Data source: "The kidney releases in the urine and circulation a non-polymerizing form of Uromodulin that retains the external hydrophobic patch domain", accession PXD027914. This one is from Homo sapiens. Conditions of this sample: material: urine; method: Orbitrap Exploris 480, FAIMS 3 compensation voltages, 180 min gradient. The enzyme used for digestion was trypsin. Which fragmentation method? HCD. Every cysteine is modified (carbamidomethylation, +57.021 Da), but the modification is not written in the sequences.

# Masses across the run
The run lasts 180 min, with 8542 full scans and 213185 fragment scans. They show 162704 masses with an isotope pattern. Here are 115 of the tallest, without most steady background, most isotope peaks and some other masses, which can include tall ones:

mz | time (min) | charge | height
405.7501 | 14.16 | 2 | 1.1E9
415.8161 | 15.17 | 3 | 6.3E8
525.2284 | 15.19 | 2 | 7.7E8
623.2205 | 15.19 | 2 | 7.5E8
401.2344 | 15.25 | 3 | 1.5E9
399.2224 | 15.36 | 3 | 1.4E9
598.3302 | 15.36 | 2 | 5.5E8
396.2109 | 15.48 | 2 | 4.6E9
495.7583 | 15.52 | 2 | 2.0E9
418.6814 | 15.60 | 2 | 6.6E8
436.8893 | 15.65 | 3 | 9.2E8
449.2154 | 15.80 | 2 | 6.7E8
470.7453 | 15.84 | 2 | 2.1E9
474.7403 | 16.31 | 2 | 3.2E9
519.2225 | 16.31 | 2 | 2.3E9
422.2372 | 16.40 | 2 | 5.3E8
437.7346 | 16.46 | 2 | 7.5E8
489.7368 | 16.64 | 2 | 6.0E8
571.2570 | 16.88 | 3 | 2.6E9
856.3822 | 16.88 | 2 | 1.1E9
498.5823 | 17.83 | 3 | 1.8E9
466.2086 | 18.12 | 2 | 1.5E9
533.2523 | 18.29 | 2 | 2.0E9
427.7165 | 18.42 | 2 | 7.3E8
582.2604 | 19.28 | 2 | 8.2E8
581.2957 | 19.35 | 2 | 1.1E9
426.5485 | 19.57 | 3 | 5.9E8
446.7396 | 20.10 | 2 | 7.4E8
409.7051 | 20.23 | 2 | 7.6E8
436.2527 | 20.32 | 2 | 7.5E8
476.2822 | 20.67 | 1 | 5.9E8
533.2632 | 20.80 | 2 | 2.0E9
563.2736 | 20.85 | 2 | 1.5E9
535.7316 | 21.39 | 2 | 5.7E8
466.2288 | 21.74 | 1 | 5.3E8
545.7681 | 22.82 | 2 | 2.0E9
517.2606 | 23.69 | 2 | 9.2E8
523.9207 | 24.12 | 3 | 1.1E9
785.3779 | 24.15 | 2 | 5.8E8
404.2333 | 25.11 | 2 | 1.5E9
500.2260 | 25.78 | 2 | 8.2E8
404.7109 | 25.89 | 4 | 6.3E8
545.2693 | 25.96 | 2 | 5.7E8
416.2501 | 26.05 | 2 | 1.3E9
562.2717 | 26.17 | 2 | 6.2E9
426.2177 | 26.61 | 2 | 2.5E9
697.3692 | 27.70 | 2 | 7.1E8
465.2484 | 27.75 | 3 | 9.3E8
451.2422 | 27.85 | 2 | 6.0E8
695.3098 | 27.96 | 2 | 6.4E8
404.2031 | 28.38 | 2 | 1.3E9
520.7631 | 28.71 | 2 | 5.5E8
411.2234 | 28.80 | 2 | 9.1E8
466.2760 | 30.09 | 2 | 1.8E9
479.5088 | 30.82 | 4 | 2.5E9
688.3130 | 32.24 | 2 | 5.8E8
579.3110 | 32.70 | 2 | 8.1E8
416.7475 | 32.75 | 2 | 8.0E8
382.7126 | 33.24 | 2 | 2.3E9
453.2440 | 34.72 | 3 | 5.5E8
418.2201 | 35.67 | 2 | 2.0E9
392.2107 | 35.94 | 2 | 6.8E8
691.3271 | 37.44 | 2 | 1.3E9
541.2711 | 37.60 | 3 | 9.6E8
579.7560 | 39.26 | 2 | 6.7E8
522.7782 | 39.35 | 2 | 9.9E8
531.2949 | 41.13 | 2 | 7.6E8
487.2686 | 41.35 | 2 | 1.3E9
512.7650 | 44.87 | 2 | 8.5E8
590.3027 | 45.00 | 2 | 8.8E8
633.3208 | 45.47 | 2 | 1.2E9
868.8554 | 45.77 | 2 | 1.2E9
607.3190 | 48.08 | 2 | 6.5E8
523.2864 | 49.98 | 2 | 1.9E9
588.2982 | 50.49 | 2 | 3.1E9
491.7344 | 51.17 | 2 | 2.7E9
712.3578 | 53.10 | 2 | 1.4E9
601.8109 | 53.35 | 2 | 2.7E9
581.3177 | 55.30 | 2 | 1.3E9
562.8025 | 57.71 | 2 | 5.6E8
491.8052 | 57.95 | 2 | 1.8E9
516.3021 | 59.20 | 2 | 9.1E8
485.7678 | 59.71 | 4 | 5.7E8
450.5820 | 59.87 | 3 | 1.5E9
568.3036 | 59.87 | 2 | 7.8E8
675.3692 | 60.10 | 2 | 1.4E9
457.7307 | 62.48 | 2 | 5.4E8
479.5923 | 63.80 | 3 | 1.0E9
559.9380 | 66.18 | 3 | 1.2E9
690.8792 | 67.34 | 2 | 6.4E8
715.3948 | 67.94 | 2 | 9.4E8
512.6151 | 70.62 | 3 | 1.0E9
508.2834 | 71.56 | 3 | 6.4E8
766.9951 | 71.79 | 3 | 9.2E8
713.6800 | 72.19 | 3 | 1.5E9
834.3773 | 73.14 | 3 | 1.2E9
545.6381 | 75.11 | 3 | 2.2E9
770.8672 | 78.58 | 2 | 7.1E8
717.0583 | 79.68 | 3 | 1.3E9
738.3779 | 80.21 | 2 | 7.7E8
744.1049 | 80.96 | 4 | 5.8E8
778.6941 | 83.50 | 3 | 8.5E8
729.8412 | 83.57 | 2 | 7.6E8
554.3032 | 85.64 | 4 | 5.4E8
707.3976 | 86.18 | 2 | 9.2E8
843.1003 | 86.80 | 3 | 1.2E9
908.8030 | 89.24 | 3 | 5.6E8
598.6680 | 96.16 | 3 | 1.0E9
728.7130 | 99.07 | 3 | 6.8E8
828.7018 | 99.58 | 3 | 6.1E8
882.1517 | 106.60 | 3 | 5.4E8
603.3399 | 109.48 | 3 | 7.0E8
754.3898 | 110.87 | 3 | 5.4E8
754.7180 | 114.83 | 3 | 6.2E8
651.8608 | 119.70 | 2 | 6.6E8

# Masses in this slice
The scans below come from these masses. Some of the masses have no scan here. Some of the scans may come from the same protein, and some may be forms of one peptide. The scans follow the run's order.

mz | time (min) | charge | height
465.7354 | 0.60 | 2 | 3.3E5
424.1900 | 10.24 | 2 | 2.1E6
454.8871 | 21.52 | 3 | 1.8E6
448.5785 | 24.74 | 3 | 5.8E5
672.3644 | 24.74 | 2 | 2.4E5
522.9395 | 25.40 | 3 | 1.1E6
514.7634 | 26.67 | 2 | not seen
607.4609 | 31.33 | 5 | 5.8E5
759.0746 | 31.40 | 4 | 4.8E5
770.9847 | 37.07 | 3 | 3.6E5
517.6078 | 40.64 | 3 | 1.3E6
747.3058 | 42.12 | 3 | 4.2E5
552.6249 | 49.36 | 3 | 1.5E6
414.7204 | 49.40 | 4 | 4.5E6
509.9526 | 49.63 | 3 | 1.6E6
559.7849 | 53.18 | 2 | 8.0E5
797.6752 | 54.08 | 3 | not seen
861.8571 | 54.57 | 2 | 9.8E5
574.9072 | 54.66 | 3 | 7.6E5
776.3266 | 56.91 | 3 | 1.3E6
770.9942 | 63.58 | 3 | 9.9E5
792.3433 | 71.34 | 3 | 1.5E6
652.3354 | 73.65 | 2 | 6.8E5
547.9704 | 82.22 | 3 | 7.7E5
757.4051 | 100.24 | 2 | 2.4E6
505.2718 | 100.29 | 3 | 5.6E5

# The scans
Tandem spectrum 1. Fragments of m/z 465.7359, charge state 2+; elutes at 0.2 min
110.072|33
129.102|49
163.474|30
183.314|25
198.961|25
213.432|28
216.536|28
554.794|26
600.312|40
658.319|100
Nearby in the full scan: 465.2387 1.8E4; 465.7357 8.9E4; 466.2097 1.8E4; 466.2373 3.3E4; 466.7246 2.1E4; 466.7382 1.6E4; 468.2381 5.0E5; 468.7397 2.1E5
Leading candidate: KSGGAEEPR
P(correct): 60%
Ion assignments: y6 658.319

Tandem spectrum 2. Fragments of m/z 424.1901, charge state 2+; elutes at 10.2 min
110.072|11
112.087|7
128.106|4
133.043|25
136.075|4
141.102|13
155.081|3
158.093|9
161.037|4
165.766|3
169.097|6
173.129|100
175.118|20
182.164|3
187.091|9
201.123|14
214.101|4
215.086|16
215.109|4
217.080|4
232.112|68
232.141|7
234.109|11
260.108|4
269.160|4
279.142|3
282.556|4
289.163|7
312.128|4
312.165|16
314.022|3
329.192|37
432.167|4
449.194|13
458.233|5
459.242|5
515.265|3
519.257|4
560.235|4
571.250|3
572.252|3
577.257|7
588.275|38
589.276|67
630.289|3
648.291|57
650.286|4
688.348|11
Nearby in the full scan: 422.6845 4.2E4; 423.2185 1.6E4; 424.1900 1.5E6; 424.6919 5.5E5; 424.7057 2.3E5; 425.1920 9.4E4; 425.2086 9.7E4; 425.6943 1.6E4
Leading candidate: AGMGDSPGR
P(correct): 50%
Ion assignments: immonium R-NH3 112.087, y1-NH3 158.093, y1 175.118, a3 232.112, y2 232.141, b3 260.108, y3-NH3 312.165, y3 329.192, y6-NH3 571.250, y6 588.275

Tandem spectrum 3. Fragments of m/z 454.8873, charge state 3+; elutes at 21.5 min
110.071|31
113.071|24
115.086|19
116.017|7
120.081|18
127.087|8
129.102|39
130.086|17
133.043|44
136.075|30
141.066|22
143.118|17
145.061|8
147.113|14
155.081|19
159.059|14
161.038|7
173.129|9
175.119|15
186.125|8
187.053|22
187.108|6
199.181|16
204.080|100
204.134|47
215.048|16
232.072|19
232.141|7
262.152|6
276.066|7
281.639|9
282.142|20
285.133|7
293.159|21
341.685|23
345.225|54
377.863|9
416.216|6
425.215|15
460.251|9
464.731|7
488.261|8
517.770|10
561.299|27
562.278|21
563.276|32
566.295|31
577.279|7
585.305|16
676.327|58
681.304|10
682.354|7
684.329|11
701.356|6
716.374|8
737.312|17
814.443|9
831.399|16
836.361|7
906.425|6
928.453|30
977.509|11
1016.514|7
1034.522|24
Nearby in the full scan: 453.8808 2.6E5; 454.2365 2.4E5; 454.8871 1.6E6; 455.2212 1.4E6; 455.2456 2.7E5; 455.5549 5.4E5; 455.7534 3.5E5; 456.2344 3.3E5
Leading candidate: CAPGYLREPDGK
P(correct): 99%
Ion assignments: y1-H2O 129.102, y1-NH3 130.086, a1 133.043, immonium Y 136.075, y1 147.113, y2-H2O 186.125, y2-NH3 187.108, a2 204.080, y2 204.134, b2 232.072, y10 3+ 377.863, y4 416.216, y9 2+ 517.770, y10 2+ 566.295, y6-NH3 684.329, y6 701.356, internal PGYLRE 716.374, y7 814.443, y8 977.509, y9-H2O 1016.514, y9 1034.522

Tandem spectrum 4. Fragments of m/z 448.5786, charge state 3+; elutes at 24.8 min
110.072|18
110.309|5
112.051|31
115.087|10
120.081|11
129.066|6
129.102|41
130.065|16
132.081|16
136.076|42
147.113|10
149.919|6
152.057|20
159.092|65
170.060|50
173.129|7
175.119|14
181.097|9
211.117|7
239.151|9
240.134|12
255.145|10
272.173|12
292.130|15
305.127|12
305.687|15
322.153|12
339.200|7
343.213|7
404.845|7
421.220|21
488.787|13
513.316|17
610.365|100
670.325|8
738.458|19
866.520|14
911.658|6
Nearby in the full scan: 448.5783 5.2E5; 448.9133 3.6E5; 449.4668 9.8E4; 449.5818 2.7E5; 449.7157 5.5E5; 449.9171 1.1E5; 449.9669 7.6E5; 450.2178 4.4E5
Leading candidate: WYQQKPGLAPR
P(correct): 99%
Ion assignments: immonium Y 136.076, immonium W 159.092, y1 175.119, y2-NH3 255.145, y2 272.173, internal YQ 292.130, y6 2+ 305.687, a2 322.153, internal PGLA 339.200, y3 343.213, y5 513.316, y6 610.365, y7 738.458, y8 866.520

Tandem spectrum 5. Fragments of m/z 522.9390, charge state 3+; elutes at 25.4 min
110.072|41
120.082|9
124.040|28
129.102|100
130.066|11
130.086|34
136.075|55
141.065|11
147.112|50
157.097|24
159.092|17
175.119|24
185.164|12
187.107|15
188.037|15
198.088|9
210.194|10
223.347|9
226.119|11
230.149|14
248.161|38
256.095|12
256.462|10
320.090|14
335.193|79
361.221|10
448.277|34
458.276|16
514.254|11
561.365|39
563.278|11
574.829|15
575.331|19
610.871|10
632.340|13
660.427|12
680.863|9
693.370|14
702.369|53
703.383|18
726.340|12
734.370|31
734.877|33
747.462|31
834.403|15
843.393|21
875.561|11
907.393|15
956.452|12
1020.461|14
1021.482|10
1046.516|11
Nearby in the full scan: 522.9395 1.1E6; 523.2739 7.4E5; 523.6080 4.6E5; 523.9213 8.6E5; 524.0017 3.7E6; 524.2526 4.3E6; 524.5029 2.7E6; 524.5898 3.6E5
Leading candidate: VGM[Oxidation]DGTN[Deamidated]KSVIISTK
P(correct): 95%
Ion assignments: a2 129.102, y1-NH3 130.086, y1 147.112, b2 157.097, y3-H2O 2+ 159.092, internal SV 187.107, y2-H2O 230.149, y2 248.161, internal GM[Oxidation]D 320.090, y3 335.193, y4 448.277, y5 561.365, y11 2+ 574.829, y11 2+ iso1 575.331, y12 2+ 632.340, y6 660.427, y14-CH4SO 2+ 702.369, y14 2+ 734.370, y14 2+ iso1 734.877, y7 747.462, y8 875.561, b9 907.393

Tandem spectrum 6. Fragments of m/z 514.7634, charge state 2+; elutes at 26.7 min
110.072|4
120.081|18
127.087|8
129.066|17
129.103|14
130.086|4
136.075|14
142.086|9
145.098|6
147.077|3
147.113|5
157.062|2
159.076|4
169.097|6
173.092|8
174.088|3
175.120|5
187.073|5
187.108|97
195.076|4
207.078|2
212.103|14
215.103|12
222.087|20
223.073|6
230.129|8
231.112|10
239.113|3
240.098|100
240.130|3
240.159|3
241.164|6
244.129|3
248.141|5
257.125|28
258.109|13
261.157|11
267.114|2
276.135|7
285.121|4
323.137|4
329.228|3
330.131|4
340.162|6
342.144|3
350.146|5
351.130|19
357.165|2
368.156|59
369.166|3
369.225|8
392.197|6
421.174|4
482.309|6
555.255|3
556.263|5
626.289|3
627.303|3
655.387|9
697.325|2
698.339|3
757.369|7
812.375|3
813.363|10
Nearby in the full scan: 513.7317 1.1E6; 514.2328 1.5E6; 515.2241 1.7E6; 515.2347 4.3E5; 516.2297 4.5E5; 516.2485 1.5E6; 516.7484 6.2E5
Leading candidate: TAVCDIPPR
P(correct): 70%
Ion assignments: a2 145.098, b2 173.092, y1 175.120, y3 369.225, y4 482.309

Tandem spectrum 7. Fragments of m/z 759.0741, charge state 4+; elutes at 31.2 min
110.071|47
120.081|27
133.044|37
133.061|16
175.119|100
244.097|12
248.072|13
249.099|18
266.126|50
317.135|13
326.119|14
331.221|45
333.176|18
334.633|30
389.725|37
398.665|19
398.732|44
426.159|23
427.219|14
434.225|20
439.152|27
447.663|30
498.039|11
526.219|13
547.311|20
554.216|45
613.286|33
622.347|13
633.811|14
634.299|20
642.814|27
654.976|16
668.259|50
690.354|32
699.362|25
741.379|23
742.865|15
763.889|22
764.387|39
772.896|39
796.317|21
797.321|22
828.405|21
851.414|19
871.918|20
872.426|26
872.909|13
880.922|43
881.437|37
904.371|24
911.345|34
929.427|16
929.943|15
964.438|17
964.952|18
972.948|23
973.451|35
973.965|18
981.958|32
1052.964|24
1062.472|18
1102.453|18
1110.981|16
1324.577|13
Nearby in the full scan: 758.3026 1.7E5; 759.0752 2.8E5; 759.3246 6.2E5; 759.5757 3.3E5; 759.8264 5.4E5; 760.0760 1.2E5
Leading candidate: HQCQNQN[Deamidated]CSDSEFLCVNDRPPDRR
P(correct): 90%
Ion assignments: immonium H 110.071, immonium F 120.081, immonium C(cam) 133.044, y1 175.119, internal CS 248.072, b2-NH3 249.099, b2 266.126, b5-NH3 2+ 326.119, y2 331.221, b5 2+ 334.633, y6-H2O 2+ 389.725, b6 2+ 398.665, y6 2+ 398.732, b3 426.159, b7-NH3 2+ 447.663, a4 526.219, b4 554.216, y5-H2O 622.347, y10-H2O 2+ 633.811, y10-NH3 2+ 634.299, y10 2+ 642.814, y16 3+ 654.976, b5 668.259, y11-H2O 2+ 690.354, y11 2+ 699.362, y12-H2O 2+ 763.889, y12-NH3 2+ 764.387, y12 2+ 772.896, b6 796.317, b6 iso1 797.321, y13-H2O 2+ 828.405, y14-H2O 2+ 871.918, y14-NH3 2+ 872.426, y14 2+ 880.922, b7 911.345, y16-H2O 2+ 972.948, y16-NH3 2+ 973.451, y16 2+ 981.958, y17-H2O 2+ 1052.964, y18-NH3 2+ 1110.981

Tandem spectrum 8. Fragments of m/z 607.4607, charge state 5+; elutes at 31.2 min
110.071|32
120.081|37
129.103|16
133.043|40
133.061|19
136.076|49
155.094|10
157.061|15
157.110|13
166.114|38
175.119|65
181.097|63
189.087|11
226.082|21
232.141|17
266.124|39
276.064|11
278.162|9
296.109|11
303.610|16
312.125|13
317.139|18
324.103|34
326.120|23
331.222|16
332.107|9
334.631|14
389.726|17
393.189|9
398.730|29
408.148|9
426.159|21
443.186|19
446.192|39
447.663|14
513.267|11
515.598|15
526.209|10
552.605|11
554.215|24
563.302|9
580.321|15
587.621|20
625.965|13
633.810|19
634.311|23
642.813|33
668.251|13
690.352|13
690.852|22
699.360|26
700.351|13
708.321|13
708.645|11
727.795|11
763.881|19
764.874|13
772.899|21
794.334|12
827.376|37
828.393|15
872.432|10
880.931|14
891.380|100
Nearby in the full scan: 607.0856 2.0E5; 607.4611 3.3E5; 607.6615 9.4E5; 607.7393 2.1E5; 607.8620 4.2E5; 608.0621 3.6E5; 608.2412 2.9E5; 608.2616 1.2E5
The same neutral mass as scan 7, at another charge and at about the same time. Shared peaks include that scan's b5 2+, y1, y2, y6 2+, y10 2+, y11 2+, y12 2+ and y14 2+.
Leading candidate: HQCQNQN[Deamidated]CSDSEFLCVNDRPPDRR
P(correct): 75%
Alternative assignments: HQCQNQ[Deamidated]NCSDSEFLCVNDRPPDRR - 10%
Ion assignments for the first candidate: immonium H 110.071, immonium F 120.081, immonium C(cam) 133.043, y1-H2O 157.110, y2 2+ 166.114, y1 175.119, b2 266.124, internal N[Deamidated]C 276.064, b5-NH3 2+ 326.120, y2 331.222, internal DSE 332.107, b5 2+ 334.631, y6-H2O 2+ 389.726, y6 2+ 398.730, b3-H2O 408.148, b3 426.159, b7-NH3 2+ 447.663, y8 2+ 513.267, y12 3+ 515.598, b4 554.215, y14 3+ 587.621, y15 3+ 625.965, y10-H2O 2+ 633.810, y10-NH3 2+ 634.311, y10 2+ 642.813, b5 668.251, y11-H2O 2+ 690.352, y11-NH3 2+ 690.852, y11 2+ 699.360, y17 3+ 708.321, y12-H2O 2+ 763.881, y12 2+ 772.899, y20 3+ 827.376, y14 2+ 880.931

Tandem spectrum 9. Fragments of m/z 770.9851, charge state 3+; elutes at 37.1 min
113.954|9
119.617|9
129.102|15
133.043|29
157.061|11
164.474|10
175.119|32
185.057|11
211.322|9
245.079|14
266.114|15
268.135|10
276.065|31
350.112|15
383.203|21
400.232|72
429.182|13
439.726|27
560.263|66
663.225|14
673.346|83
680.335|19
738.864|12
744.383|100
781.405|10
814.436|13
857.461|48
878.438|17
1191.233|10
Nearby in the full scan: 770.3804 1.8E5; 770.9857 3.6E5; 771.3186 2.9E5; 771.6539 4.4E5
Leading candidate: CDGQKDCSDGSDELALCPQR
P(correct): 90%
Ion assignments: a1 133.043, y1 175.119, internal DE 245.079, b2 276.065, y3-NH3 383.203, y3 400.232, y4 560.263, b12 2+ 663.225, y5 673.346, y6 744.383, y7 857.461

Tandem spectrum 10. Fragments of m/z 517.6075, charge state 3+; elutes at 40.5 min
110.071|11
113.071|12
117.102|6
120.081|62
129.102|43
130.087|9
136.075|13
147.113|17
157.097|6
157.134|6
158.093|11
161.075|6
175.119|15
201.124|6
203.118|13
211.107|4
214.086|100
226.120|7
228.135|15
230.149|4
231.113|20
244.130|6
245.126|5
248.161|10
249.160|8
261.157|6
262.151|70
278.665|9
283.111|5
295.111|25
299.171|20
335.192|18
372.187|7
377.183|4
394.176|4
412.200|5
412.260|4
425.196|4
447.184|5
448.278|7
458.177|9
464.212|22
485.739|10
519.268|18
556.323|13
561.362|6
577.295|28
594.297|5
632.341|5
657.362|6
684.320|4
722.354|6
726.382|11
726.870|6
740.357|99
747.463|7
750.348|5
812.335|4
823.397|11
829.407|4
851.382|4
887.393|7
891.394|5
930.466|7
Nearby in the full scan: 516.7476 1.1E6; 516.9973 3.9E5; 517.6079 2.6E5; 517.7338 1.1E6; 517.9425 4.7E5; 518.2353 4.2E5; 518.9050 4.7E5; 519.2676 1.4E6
Against scan 5, this peptide measures about 15.99 Da lighter. Shared peaks include scan 5's b2, y1, y2, y3, y4, y5, y7 and y12 2+. Shifted by that mass, divided by the ion's charge: that scan's b9 to 891.394, y14 2+ to 726.382.
Leading candidate: VGMDGTN[Deamidated]KSVIISTK
P(correct): 95%
Ion assignments: a2 129.102, y1-NH3 130.087, y1 147.113, b2 157.097, y2-H2O 230.149, y2 248.161, y3 335.192, b8-NH3 2+ 394.176, y4 448.278, y5 561.362, y12 2+ 632.341, y14 2+ 726.382, y7 747.463, b9 891.394

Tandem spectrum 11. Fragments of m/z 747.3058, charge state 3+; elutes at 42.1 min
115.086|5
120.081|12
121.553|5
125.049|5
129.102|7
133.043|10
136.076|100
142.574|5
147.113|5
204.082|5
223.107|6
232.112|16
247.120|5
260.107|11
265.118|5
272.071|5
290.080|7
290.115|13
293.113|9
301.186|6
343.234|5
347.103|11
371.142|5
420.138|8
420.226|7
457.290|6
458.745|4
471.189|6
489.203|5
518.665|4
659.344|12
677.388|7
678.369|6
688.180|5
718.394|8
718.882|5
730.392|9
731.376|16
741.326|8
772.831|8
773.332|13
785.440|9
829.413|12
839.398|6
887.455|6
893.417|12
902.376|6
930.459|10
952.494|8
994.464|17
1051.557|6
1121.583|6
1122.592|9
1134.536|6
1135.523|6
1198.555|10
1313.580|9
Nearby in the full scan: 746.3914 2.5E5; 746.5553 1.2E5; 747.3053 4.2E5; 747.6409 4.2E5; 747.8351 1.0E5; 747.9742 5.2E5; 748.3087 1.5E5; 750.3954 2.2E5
Leading candidate: GSYECVCADGFTSM[Oxidation]SDRPGK
P(correct): 99%
Ion assignments: immonium F 120.081, y1-H2O 129.102, immonium C(cam) 133.043, immonium Y 136.076, y1 147.113, internal CV-CO 232.112, internal CV 260.107, internal YE-CO 265.118, internal EC-H2O 272.071, internal EC 290.080, b3-H2O 290.115, internal YE 293.113, y3 301.186, internal CAD 347.103, internal CVC 420.138, y4 457.290, y6 659.344, y14 2+ 772.831, y14 2+ iso1 773.332, y8-CH4SO 829.413, y8 893.417, y16 2+ 902.376, y9 994.464, y11 1198.555, y12 1313.580

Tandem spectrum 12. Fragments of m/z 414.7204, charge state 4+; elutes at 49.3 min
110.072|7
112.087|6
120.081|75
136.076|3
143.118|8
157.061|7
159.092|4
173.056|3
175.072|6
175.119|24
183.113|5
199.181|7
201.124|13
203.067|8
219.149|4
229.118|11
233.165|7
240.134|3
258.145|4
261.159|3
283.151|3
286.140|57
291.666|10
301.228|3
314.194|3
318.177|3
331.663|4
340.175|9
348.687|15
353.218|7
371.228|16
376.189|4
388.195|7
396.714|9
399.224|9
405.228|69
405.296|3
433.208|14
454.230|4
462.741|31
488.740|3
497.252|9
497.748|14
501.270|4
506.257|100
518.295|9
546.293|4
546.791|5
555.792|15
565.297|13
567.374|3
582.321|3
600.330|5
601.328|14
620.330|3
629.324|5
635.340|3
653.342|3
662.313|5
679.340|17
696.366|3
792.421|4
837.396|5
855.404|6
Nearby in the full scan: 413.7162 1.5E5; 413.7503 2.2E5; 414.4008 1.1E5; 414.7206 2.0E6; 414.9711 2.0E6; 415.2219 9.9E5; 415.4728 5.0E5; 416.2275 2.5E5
Leading candidate: LDGLFVSDLNGGHRR
P(correct): 99%
Ion assignments: immonium H 110.072, immonium R-NH3 112.087, immonium F 120.081, internal DG 173.056, internal SD-CO 175.072, y1 175.119, a2 201.124, internal SD 203.067, b2 229.118, internal LF-CO 233.165, a3 258.145, internal LF 261.159, y5-NH3 2+ 283.151, b3 286.140, y5 2+ 291.666, y2-NH3 314.194, y6-NH3 2+ 340.175, y6 2+ 348.687, a4 371.228, y7-NH3 2+ 396.714, b4 399.224, y7 2+ 405.228, internal DGLF 433.208, y8-NH3 2+ 454.230, y8 2+ 462.741, y9-H2O 2+ 497.252, y9-NH3 2+ 497.748, y9 2+ 506.257, a5 518.295, b5 546.293, y10-H2O 2+ 546.791, y10 2+ 555.792, y5-NH3 565.297, y5 582.321, y11 2+ 629.324, y6-NH3 679.340, y6 696.366, y7-NH3 792.421

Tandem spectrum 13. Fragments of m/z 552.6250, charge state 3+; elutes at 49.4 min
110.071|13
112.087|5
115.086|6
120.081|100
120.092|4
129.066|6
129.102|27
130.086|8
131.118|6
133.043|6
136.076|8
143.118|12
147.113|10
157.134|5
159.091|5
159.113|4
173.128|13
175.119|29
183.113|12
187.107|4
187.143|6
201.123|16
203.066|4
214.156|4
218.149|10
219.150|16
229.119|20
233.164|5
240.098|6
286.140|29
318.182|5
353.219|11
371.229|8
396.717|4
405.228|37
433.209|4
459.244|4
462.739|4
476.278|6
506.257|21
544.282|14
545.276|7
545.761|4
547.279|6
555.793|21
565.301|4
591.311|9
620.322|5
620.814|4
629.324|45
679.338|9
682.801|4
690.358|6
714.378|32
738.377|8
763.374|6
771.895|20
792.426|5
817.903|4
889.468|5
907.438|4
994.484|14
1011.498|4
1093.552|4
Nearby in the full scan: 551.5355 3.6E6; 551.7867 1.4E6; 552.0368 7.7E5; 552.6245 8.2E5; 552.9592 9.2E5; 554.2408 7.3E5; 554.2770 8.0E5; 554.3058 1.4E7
The same neutral mass as scan 12, in a different charge state and at about the same time. The peaks in common include scan 12's b2, b3, y1, y7 2+, y8 2+, y9 2+, y10 2+ and y11 2+.
Leading candidate: LDGLFVSDLNGGHRR
P(correct): 99%
Ion assignments: immonium H 110.071, immonium R-NH3 112.087, immonium F 120.081, internal VS-CO 159.113, y1 175.119, internal VS 187.107, a2 201.123, internal SD 203.066, b2 229.119, b3 286.140, internal GLF 318.182, y7-NH3 2+ 396.717, y7 2+ 405.228, internal DGLF 433.209, y8 2+ 462.739, y9 2+ 506.257, y10-NH3 2+ 547.279, y10 2+ 555.793, y5-NH3 565.301, y11-H2O 2+ 620.322, y11-NH3 2+ 620.814, y11 2+ 629.324, y6-NH3 679.338, y13 2+ 714.378, y14-NH3 2+ 763.374, y14 2+ 771.895, y7-NH3 792.426, y8-NH3 907.438, y9-NH3 994.484, y9 1011.498, y10-NH3 1093.552

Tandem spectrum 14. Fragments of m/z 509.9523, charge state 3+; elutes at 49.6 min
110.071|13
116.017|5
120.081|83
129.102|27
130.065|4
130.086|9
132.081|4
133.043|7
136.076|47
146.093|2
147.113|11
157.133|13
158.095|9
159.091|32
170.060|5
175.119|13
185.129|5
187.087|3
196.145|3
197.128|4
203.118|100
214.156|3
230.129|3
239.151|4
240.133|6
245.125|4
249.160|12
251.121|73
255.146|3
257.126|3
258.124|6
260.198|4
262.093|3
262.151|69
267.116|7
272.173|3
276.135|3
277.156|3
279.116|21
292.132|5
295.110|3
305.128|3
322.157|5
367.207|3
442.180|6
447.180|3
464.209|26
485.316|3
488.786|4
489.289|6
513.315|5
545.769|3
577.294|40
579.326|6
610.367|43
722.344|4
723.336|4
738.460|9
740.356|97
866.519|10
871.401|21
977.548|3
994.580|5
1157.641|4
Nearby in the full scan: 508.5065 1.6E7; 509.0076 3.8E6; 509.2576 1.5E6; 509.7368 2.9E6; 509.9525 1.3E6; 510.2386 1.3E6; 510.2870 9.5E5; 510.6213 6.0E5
Relative to scan 4, the neutral mass is about 184.12 Da heavier. Shared peaks include scan 4's y1, y2, y5, y6, y7 and y8.
Leading candidate: LAWYQQKPGLAPR
P(correct): 99%
Ion assignments: immonium Y 136.076, a2 157.133, y1-NH3 158.095, immonium W 159.091, y1 175.119, b2 185.129, y2-NH3 255.146, y2 272.173, y5 513.315, y10 2+ 579.326, y6 610.367, y7 738.460, y8 866.519, y9-NH3 977.548, y9 994.580, y10 1157.641

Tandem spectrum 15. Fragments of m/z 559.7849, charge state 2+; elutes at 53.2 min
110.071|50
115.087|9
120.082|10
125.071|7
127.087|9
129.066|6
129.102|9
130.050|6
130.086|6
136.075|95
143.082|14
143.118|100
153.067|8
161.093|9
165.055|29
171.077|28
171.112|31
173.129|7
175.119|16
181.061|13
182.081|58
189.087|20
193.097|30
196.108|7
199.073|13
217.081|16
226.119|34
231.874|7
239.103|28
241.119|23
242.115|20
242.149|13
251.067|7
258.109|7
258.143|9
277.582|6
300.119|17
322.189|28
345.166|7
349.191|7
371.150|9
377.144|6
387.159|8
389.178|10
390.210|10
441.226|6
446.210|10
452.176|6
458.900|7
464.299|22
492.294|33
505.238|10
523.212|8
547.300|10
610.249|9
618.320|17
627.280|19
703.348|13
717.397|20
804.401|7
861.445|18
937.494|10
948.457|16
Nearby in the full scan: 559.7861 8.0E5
Leading candidate: GLALHPQYGY
P(correct): 99%
Ion assignments: immonium H 110.071, immonium Y 136.075, a2 143.118, b2 171.112, y1 182.081, internal PQ 226.119, y2 239.103, b3 242.149, internal ALH 322.189, a5 464.299, b5 492.294, y5-NH3 610.249, y5 627.280, b7 717.397, b9 937.494, y8 948.457

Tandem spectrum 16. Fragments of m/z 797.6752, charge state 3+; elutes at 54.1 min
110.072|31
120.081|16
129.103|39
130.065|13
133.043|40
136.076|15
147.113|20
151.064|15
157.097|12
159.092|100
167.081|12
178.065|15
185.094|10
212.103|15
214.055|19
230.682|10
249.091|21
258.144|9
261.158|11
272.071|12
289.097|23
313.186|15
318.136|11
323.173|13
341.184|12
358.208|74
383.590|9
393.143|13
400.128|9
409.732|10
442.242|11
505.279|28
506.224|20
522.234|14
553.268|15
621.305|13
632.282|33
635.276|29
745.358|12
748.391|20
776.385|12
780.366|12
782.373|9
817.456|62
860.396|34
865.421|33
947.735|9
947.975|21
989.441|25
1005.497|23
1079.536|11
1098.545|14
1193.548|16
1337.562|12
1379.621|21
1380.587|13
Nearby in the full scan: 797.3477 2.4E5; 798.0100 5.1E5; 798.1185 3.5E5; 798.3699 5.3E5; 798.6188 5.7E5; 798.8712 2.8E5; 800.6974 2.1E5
Leading candidate: RTCVDIDECTEM[Oxidation]PFVCSQK
P(correct): 90%
Ion assignments: immonium F 120.081, y1-H2O 129.103, immonium C(cam) 133.043, y1 147.113, y2-NH3 258.144, y4 522.234, y5 621.305, b5 632.282, b6 745.358, b7 860.396, y7 865.421, b8 989.441

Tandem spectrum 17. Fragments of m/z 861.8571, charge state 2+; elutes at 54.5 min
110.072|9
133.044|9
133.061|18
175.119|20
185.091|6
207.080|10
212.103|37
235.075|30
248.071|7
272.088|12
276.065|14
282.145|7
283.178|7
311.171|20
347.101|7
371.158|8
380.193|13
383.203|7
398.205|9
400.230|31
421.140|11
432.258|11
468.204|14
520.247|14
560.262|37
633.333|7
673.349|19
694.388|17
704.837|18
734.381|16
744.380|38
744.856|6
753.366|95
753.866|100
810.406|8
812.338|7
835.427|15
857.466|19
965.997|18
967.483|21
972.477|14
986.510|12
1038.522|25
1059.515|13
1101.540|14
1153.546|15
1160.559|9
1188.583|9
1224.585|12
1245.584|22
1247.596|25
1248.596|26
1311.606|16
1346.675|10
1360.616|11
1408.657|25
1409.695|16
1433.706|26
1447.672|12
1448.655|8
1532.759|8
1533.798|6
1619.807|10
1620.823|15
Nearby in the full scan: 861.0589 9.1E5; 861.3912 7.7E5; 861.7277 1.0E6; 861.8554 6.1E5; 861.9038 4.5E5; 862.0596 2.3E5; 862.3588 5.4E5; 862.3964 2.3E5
Relative to scan 9, this peptide measures about 588.23 Da lighter. The peaks in common include that scan's y1, y3, y4, y5, y6 and y7.
Leading candidate: DCSDGSDELALCPQR
P(correct): 99%
Ion assignments: immonium C(cam) 133.044, y1 175.119, a2 248.071, b2 276.065, y3-NH3 383.203, y3 400.230, y4 560.262, y5 673.349, y6 744.380, y7 857.466, y8 986.510, y9 1101.540, y11 1245.584, y12 1360.616
Apparently also in the isolation window: M[Oxidation]SGECAPNVSVSVSTSHTTISGGGSR, charge 3, m/z 861.06; its peaks: b2 235.075, b4 421.140, y6 520.247, y7 633.333, y8 734.381, y9 835.427, y11 1059.515, y13 1247.596, y14 1346.675, y15 1433.706, y16 1532.759, y17 1619.807

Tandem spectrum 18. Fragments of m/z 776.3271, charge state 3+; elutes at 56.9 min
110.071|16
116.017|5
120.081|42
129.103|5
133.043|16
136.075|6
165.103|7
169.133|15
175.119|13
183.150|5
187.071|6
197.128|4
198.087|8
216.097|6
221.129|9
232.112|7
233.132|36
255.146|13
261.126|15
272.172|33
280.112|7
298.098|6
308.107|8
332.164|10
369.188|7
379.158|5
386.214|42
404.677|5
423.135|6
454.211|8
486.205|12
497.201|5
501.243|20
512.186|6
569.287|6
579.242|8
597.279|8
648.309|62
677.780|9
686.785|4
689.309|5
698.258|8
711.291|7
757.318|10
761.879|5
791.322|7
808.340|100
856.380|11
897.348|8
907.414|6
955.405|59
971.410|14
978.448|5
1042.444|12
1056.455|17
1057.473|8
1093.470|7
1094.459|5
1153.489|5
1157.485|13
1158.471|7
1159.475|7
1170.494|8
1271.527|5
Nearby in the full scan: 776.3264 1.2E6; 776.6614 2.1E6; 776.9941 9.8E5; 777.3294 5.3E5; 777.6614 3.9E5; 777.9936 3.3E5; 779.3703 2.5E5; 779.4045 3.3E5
Leading candidate: M[Oxidation]LAQHCVDAN[Deamidated]NTFCFDNPR
P(correct): 98%
Ion assignments: immonium H 110.071, immonium F 120.081, immonium C(cam) 133.043, y1 175.119, internal DA 187.071, b2-CH4SO 197.128, internal NT-H2O 198.087, internal NT 216.097, a2 233.132, y2-NH3 255.146, b2 261.126, y2 272.172, internal FC-CO 280.112, internal HC 298.098, internal FC 308.107, b3 332.164, y3-NH3 369.188, b6 2+ 379.158, y3 386.214, y6 2+ 404.677, internal CFD 423.135, b8 2+ 486.205, y4 501.243, a5 569.287, b10 2+ 579.242, b5 597.279, y5 648.309, b12-H2O 2+ 677.780, b12 2+ 686.785, b6 757.318, y6-NH3 791.322, y6 808.340, b7 856.380, b8-CH4SO 907.414, y7 955.405, b8 971.410, b9-CH4SO 978.448, b9 1042.444, y8 1056.455, b10-CH4SO 1093.470, y9-NH3 1153.489, b10 1157.485, y9 1170.494, b11 1271.527

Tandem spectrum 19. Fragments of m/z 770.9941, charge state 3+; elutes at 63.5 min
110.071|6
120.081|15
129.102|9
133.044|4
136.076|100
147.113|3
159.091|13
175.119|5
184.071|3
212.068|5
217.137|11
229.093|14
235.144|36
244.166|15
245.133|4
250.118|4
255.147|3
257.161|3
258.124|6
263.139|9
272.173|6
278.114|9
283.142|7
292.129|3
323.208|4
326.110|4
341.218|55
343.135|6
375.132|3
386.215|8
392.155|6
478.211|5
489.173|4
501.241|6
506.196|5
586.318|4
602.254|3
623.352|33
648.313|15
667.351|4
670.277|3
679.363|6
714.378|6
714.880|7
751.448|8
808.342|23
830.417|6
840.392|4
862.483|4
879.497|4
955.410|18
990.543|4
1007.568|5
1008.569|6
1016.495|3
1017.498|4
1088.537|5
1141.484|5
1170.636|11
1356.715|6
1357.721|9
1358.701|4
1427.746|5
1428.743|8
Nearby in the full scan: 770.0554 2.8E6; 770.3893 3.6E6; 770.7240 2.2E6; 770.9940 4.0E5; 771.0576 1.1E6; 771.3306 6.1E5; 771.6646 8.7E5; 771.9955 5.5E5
Compared with scan 18, this peptide measures about 16.00 Da lighter. The peaks in common include that scan's y1, y2, y3, y4, y5 and y6. Moved by the same mass, divided by the ion's charge: that scan's b2 to 245.133, b7 to 840.392, b8 to 955.410, b8 2+ to 478.211, b10 to 1141.484.
Leading candidate: MLAQHCVDAN[Deamidated]NTFCFDNPR
P(correct): 80%
Alternative assignments: MLAQHCVDANN[Deamidated]TFCFDNPR - 5%
Ion assignments for the first candidate: immonium H 110.071, immonium F 120.081, immonium C(cam) 133.044, y1 175.119, a2 217.137, b2 245.133, y2-NH3 255.147, y2 272.173, internal CVD 375.132, y3 386.215, b8 2+ 478.211, y4 501.241, y5 648.313, b12-NH3 2+ 670.277, y6 808.342, b7 840.392, b8 955.410, b10 1141.484

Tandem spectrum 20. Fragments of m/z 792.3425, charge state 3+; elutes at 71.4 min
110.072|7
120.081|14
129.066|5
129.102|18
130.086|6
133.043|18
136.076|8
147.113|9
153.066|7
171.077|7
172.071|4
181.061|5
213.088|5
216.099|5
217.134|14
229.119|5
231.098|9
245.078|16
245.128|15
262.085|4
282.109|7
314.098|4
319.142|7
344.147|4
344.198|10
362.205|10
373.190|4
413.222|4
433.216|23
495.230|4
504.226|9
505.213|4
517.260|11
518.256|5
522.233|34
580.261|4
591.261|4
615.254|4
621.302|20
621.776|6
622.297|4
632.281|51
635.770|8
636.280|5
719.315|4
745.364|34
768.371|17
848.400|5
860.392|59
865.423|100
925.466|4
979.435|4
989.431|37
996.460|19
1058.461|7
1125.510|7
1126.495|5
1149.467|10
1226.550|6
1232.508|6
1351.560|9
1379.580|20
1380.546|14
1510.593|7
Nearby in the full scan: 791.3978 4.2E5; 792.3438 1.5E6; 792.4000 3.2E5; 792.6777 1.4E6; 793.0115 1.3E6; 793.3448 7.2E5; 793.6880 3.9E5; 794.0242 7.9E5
Relative to scan 16, this peptide measures about 16.00 Da lighter. Shared peaks include scan 16's b5, b6, b7, b8, y1, y4, y5 and y7.
Leading candidate: RTCVDIDECTEMPFVCSQK
P(correct): 99%
Ion assignments: immonium F 120.081, y1-H2O 129.102, y1-NH3 130.086, immonium C(cam) 133.043, y1 147.113, internal TE-H2O 213.088, internal SQ 216.099, internal PF-CO 217.134, internal DI 229.119, internal TE 231.098, internal DE 245.078, internal PF 245.128, internal TC 262.085, internal DID 344.147, y3-H2O 344.198, y3 362.205, b6 2+ 373.190, y7 2+ 433.216, b8 2+ 495.230, y4-H2O 504.226, y4-NH3 505.213, b4 517.260, y4 522.233, internal PFVCS 591.261, b5-NH3 615.254, y5 621.302, b5 632.281, internal PFVCSQ 719.315, b6 745.364, y6 768.371, y7-NH3 848.400, b7 860.392, y7 865.423, y16 2+ 979.435, b8 989.431, y8 996.460, y9 1125.510, b9 1149.467, y10 1226.550, b10-H2O 1232.508, a11 1351.560, b11 1379.580, b12 1510.593

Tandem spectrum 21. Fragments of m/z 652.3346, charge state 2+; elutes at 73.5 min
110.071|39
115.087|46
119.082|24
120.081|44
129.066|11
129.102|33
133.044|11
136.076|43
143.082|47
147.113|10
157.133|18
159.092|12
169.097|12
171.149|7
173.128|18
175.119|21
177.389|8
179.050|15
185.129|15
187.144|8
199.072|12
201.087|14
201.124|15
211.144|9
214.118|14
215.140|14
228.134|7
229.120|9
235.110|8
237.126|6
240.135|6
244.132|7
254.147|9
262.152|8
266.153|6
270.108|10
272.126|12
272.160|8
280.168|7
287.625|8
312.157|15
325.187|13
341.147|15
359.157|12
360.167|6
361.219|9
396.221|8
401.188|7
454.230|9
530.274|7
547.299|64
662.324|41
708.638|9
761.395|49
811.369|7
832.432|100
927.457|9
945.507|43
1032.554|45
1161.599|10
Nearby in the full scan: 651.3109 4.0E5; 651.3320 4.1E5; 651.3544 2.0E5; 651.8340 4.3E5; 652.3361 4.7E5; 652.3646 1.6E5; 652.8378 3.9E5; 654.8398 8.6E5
Leading candidate: AAESLAVDWVSR
P(correct): 99%
Ion assignments: a2 115.087, b2 143.082, internal LA-CO 157.133, immonium W 159.092, internal SL-CO 173.128, y1 175.119, internal LA 185.129, internal AE 201.087, internal SL 201.124, a3 244.132, y2 262.152, b3 272.126, internal SLA 272.160, b4-H2O 341.147, b4 359.157, y3 361.219, b5-H2O 454.230, y4-NH3 530.274, y4 547.299, y5 662.324, y6 761.395, y7 832.432, y8 945.507, y9 1032.554, y10 1161.599

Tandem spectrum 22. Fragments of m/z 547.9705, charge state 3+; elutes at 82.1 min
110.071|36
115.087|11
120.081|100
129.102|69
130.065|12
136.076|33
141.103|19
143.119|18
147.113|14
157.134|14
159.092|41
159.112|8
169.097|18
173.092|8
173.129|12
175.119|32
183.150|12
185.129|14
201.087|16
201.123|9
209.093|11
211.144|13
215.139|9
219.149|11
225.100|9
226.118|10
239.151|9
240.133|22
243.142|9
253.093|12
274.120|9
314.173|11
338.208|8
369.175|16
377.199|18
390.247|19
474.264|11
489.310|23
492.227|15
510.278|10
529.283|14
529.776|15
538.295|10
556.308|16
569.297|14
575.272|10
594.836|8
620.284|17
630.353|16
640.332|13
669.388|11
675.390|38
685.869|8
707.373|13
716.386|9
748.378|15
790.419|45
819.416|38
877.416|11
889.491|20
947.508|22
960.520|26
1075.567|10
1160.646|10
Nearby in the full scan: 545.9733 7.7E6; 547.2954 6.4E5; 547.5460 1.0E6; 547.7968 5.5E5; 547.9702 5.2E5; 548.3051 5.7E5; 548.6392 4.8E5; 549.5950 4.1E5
Leading candidate: LPAAESLAVDWVSRK
P(correct): 99%
Ion assignments: y1-H2O 129.102, y1 147.113, immonium W 159.092, a2 183.150, b2 211.144, internal PAA 240.133, internal PAAE 369.175, y3 390.247, y4 489.310, y14 3+ 510.278, b6 569.297, y5 675.390, y13-H2O 2+ 707.373, y13 2+ 716.386, y6 790.419, y7 889.491, y8 960.520, y10 1160.646

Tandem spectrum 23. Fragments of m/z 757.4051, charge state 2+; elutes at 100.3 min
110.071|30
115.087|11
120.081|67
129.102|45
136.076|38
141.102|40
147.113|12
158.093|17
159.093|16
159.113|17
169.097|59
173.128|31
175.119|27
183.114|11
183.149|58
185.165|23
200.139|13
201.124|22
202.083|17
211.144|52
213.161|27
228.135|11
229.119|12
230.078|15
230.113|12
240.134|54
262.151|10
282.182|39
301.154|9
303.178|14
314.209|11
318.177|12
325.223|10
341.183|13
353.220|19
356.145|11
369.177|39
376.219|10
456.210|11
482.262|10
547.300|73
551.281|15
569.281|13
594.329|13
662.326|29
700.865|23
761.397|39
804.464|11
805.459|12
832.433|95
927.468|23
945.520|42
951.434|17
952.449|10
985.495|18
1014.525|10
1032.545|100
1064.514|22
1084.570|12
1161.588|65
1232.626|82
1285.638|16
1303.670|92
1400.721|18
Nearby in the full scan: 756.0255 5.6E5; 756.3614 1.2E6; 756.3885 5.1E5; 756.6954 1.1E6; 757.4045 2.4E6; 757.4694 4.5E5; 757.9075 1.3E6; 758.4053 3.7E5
Relative to scan 22, this peptide measures about 128.09 Da lighter. Shared peaks include that scan's b2. Shifted by that mass: that scan's y3 to 262.151 (y2 here), y5 to 547.300 (y4 here), y6 to 662.326 (y5 here), y7 to 761.397 (y6 here), y8 to 832.433 (y7 here).
Leading candidate: LPAAESLAVDWVSR
P(correct): 99%
Ion assignments: internal PA-CO 141.102, y1-NH3 158.093, immonium W 159.093, internal PA 169.097, internal SL-CO 173.128, y1 175.119, internal SL-H2O 183.114, a2 183.149, internal SL 201.124, b2 211.144, internal PAA 240.134, y2 262.151, b3 282.182, a4 325.223, b4 353.220, internal PAAE 369.177, internal PAAES 456.210, b5 482.262, y4 547.300, b6-H2O 551.281, y5 662.326, y13 2+ 700.865, y6 761.397, y7 832.433, y8 945.520, y9 1032.545, y10 1161.588, y11 1232.626, y12 1303.670, y13 1400.721

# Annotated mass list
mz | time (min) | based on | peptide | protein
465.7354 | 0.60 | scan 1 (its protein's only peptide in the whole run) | KSGGAEEPR (uncertain) | GOLGA6L4 (or a close relative), if the peptide is right (rests on one peptide)
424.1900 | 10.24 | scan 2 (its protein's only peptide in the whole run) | AGMGDSPGR (only a guess) | ATP8B3, if the peptide is right (rests on one peptide)
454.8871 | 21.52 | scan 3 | CAPGYLREPDGK | LRP2
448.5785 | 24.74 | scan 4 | WYQQKPGLAPR | IGKV3D-20
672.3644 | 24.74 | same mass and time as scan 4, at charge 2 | WYQQKPGLAPR | IGKV3D-20
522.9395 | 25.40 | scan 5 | VGM[Oxidation]DGTN[Deamidated]KSVIISTK | LRP2
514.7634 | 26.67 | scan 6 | TAVCDIPPR (uncertain) | TUBB (or a close relative), if the peptide is right
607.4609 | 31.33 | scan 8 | HQCQNQN[Deamidated]CSDSEFLCVNDRPPDRR (uncertain) | LRP2
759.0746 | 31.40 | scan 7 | HQCQNQN[Deamidated]CSDSEFLCVNDRPPDRR | LRP2
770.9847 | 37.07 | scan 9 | CDGQKDCSDGSDELALCPQR | LRP2
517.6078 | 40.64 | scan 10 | VGMDGTN[Deamidated]KSVIISTK | LRP2
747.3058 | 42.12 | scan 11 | GSYECVCADGFTSM[Oxidation]SDRPGK | LRP2
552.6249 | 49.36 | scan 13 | LDGLFVSDLNGGHRR | LRP2
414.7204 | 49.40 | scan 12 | LDGLFVSDLNGGHRR | LRP2
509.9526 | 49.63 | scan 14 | LAWYQQKPGLAPR | IGKV3D-20
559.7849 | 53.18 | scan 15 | GLALHPQYGY | LRP2
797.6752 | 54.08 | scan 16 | RTCVDIDECTEM[Oxidation]PFVCSQK | LRP2
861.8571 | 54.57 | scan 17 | DCSDGSDELALCPQR | LRP2
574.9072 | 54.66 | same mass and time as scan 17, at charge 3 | DCSDGSDELALCPQR | LRP2
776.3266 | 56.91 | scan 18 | M[Oxidation]LAQHCVDAN[Deamidated]NTFCFDNPR | LRP2
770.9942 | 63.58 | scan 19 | MLAQHCVDAN[Deamidated]NTFCFDNPR (uncertain) | LRP2
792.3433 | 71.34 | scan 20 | RTCVDIDECTEMPFVCSQK | LRP2
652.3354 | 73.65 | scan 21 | AAESLAVDWVSR | LRP2
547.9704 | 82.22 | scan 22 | LPAAESLAVDWVSRK | LRP2
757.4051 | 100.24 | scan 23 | LPAAESLAVDWVSR | LRP2
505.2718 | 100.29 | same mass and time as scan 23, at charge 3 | LPAAESLAVDWVSR | LRP2

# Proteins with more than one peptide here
- Scans 3, 5, 7, 8, 9, 10, 11, 12, 13, 15, 16, 17, 18, 19, 20, 21, 22 and 23: 13 peptides of Low-density lipoprotein receptor-related protein 2 (LRP2, P98164). These scans cover residues 2941-2964, 3148-3166, 3178-3189, 3269-3283, 3291-3334, 3349-3363, 3532-3551 and 4026-4045 of its 4655 residues.
- Scans 4 and 14: 2 peptides of Immunoglobulin kappa variable 3D-20 (IGKV3D-20, A0A0C4DH25). These scans cover residues 54-66 of its 116 residues.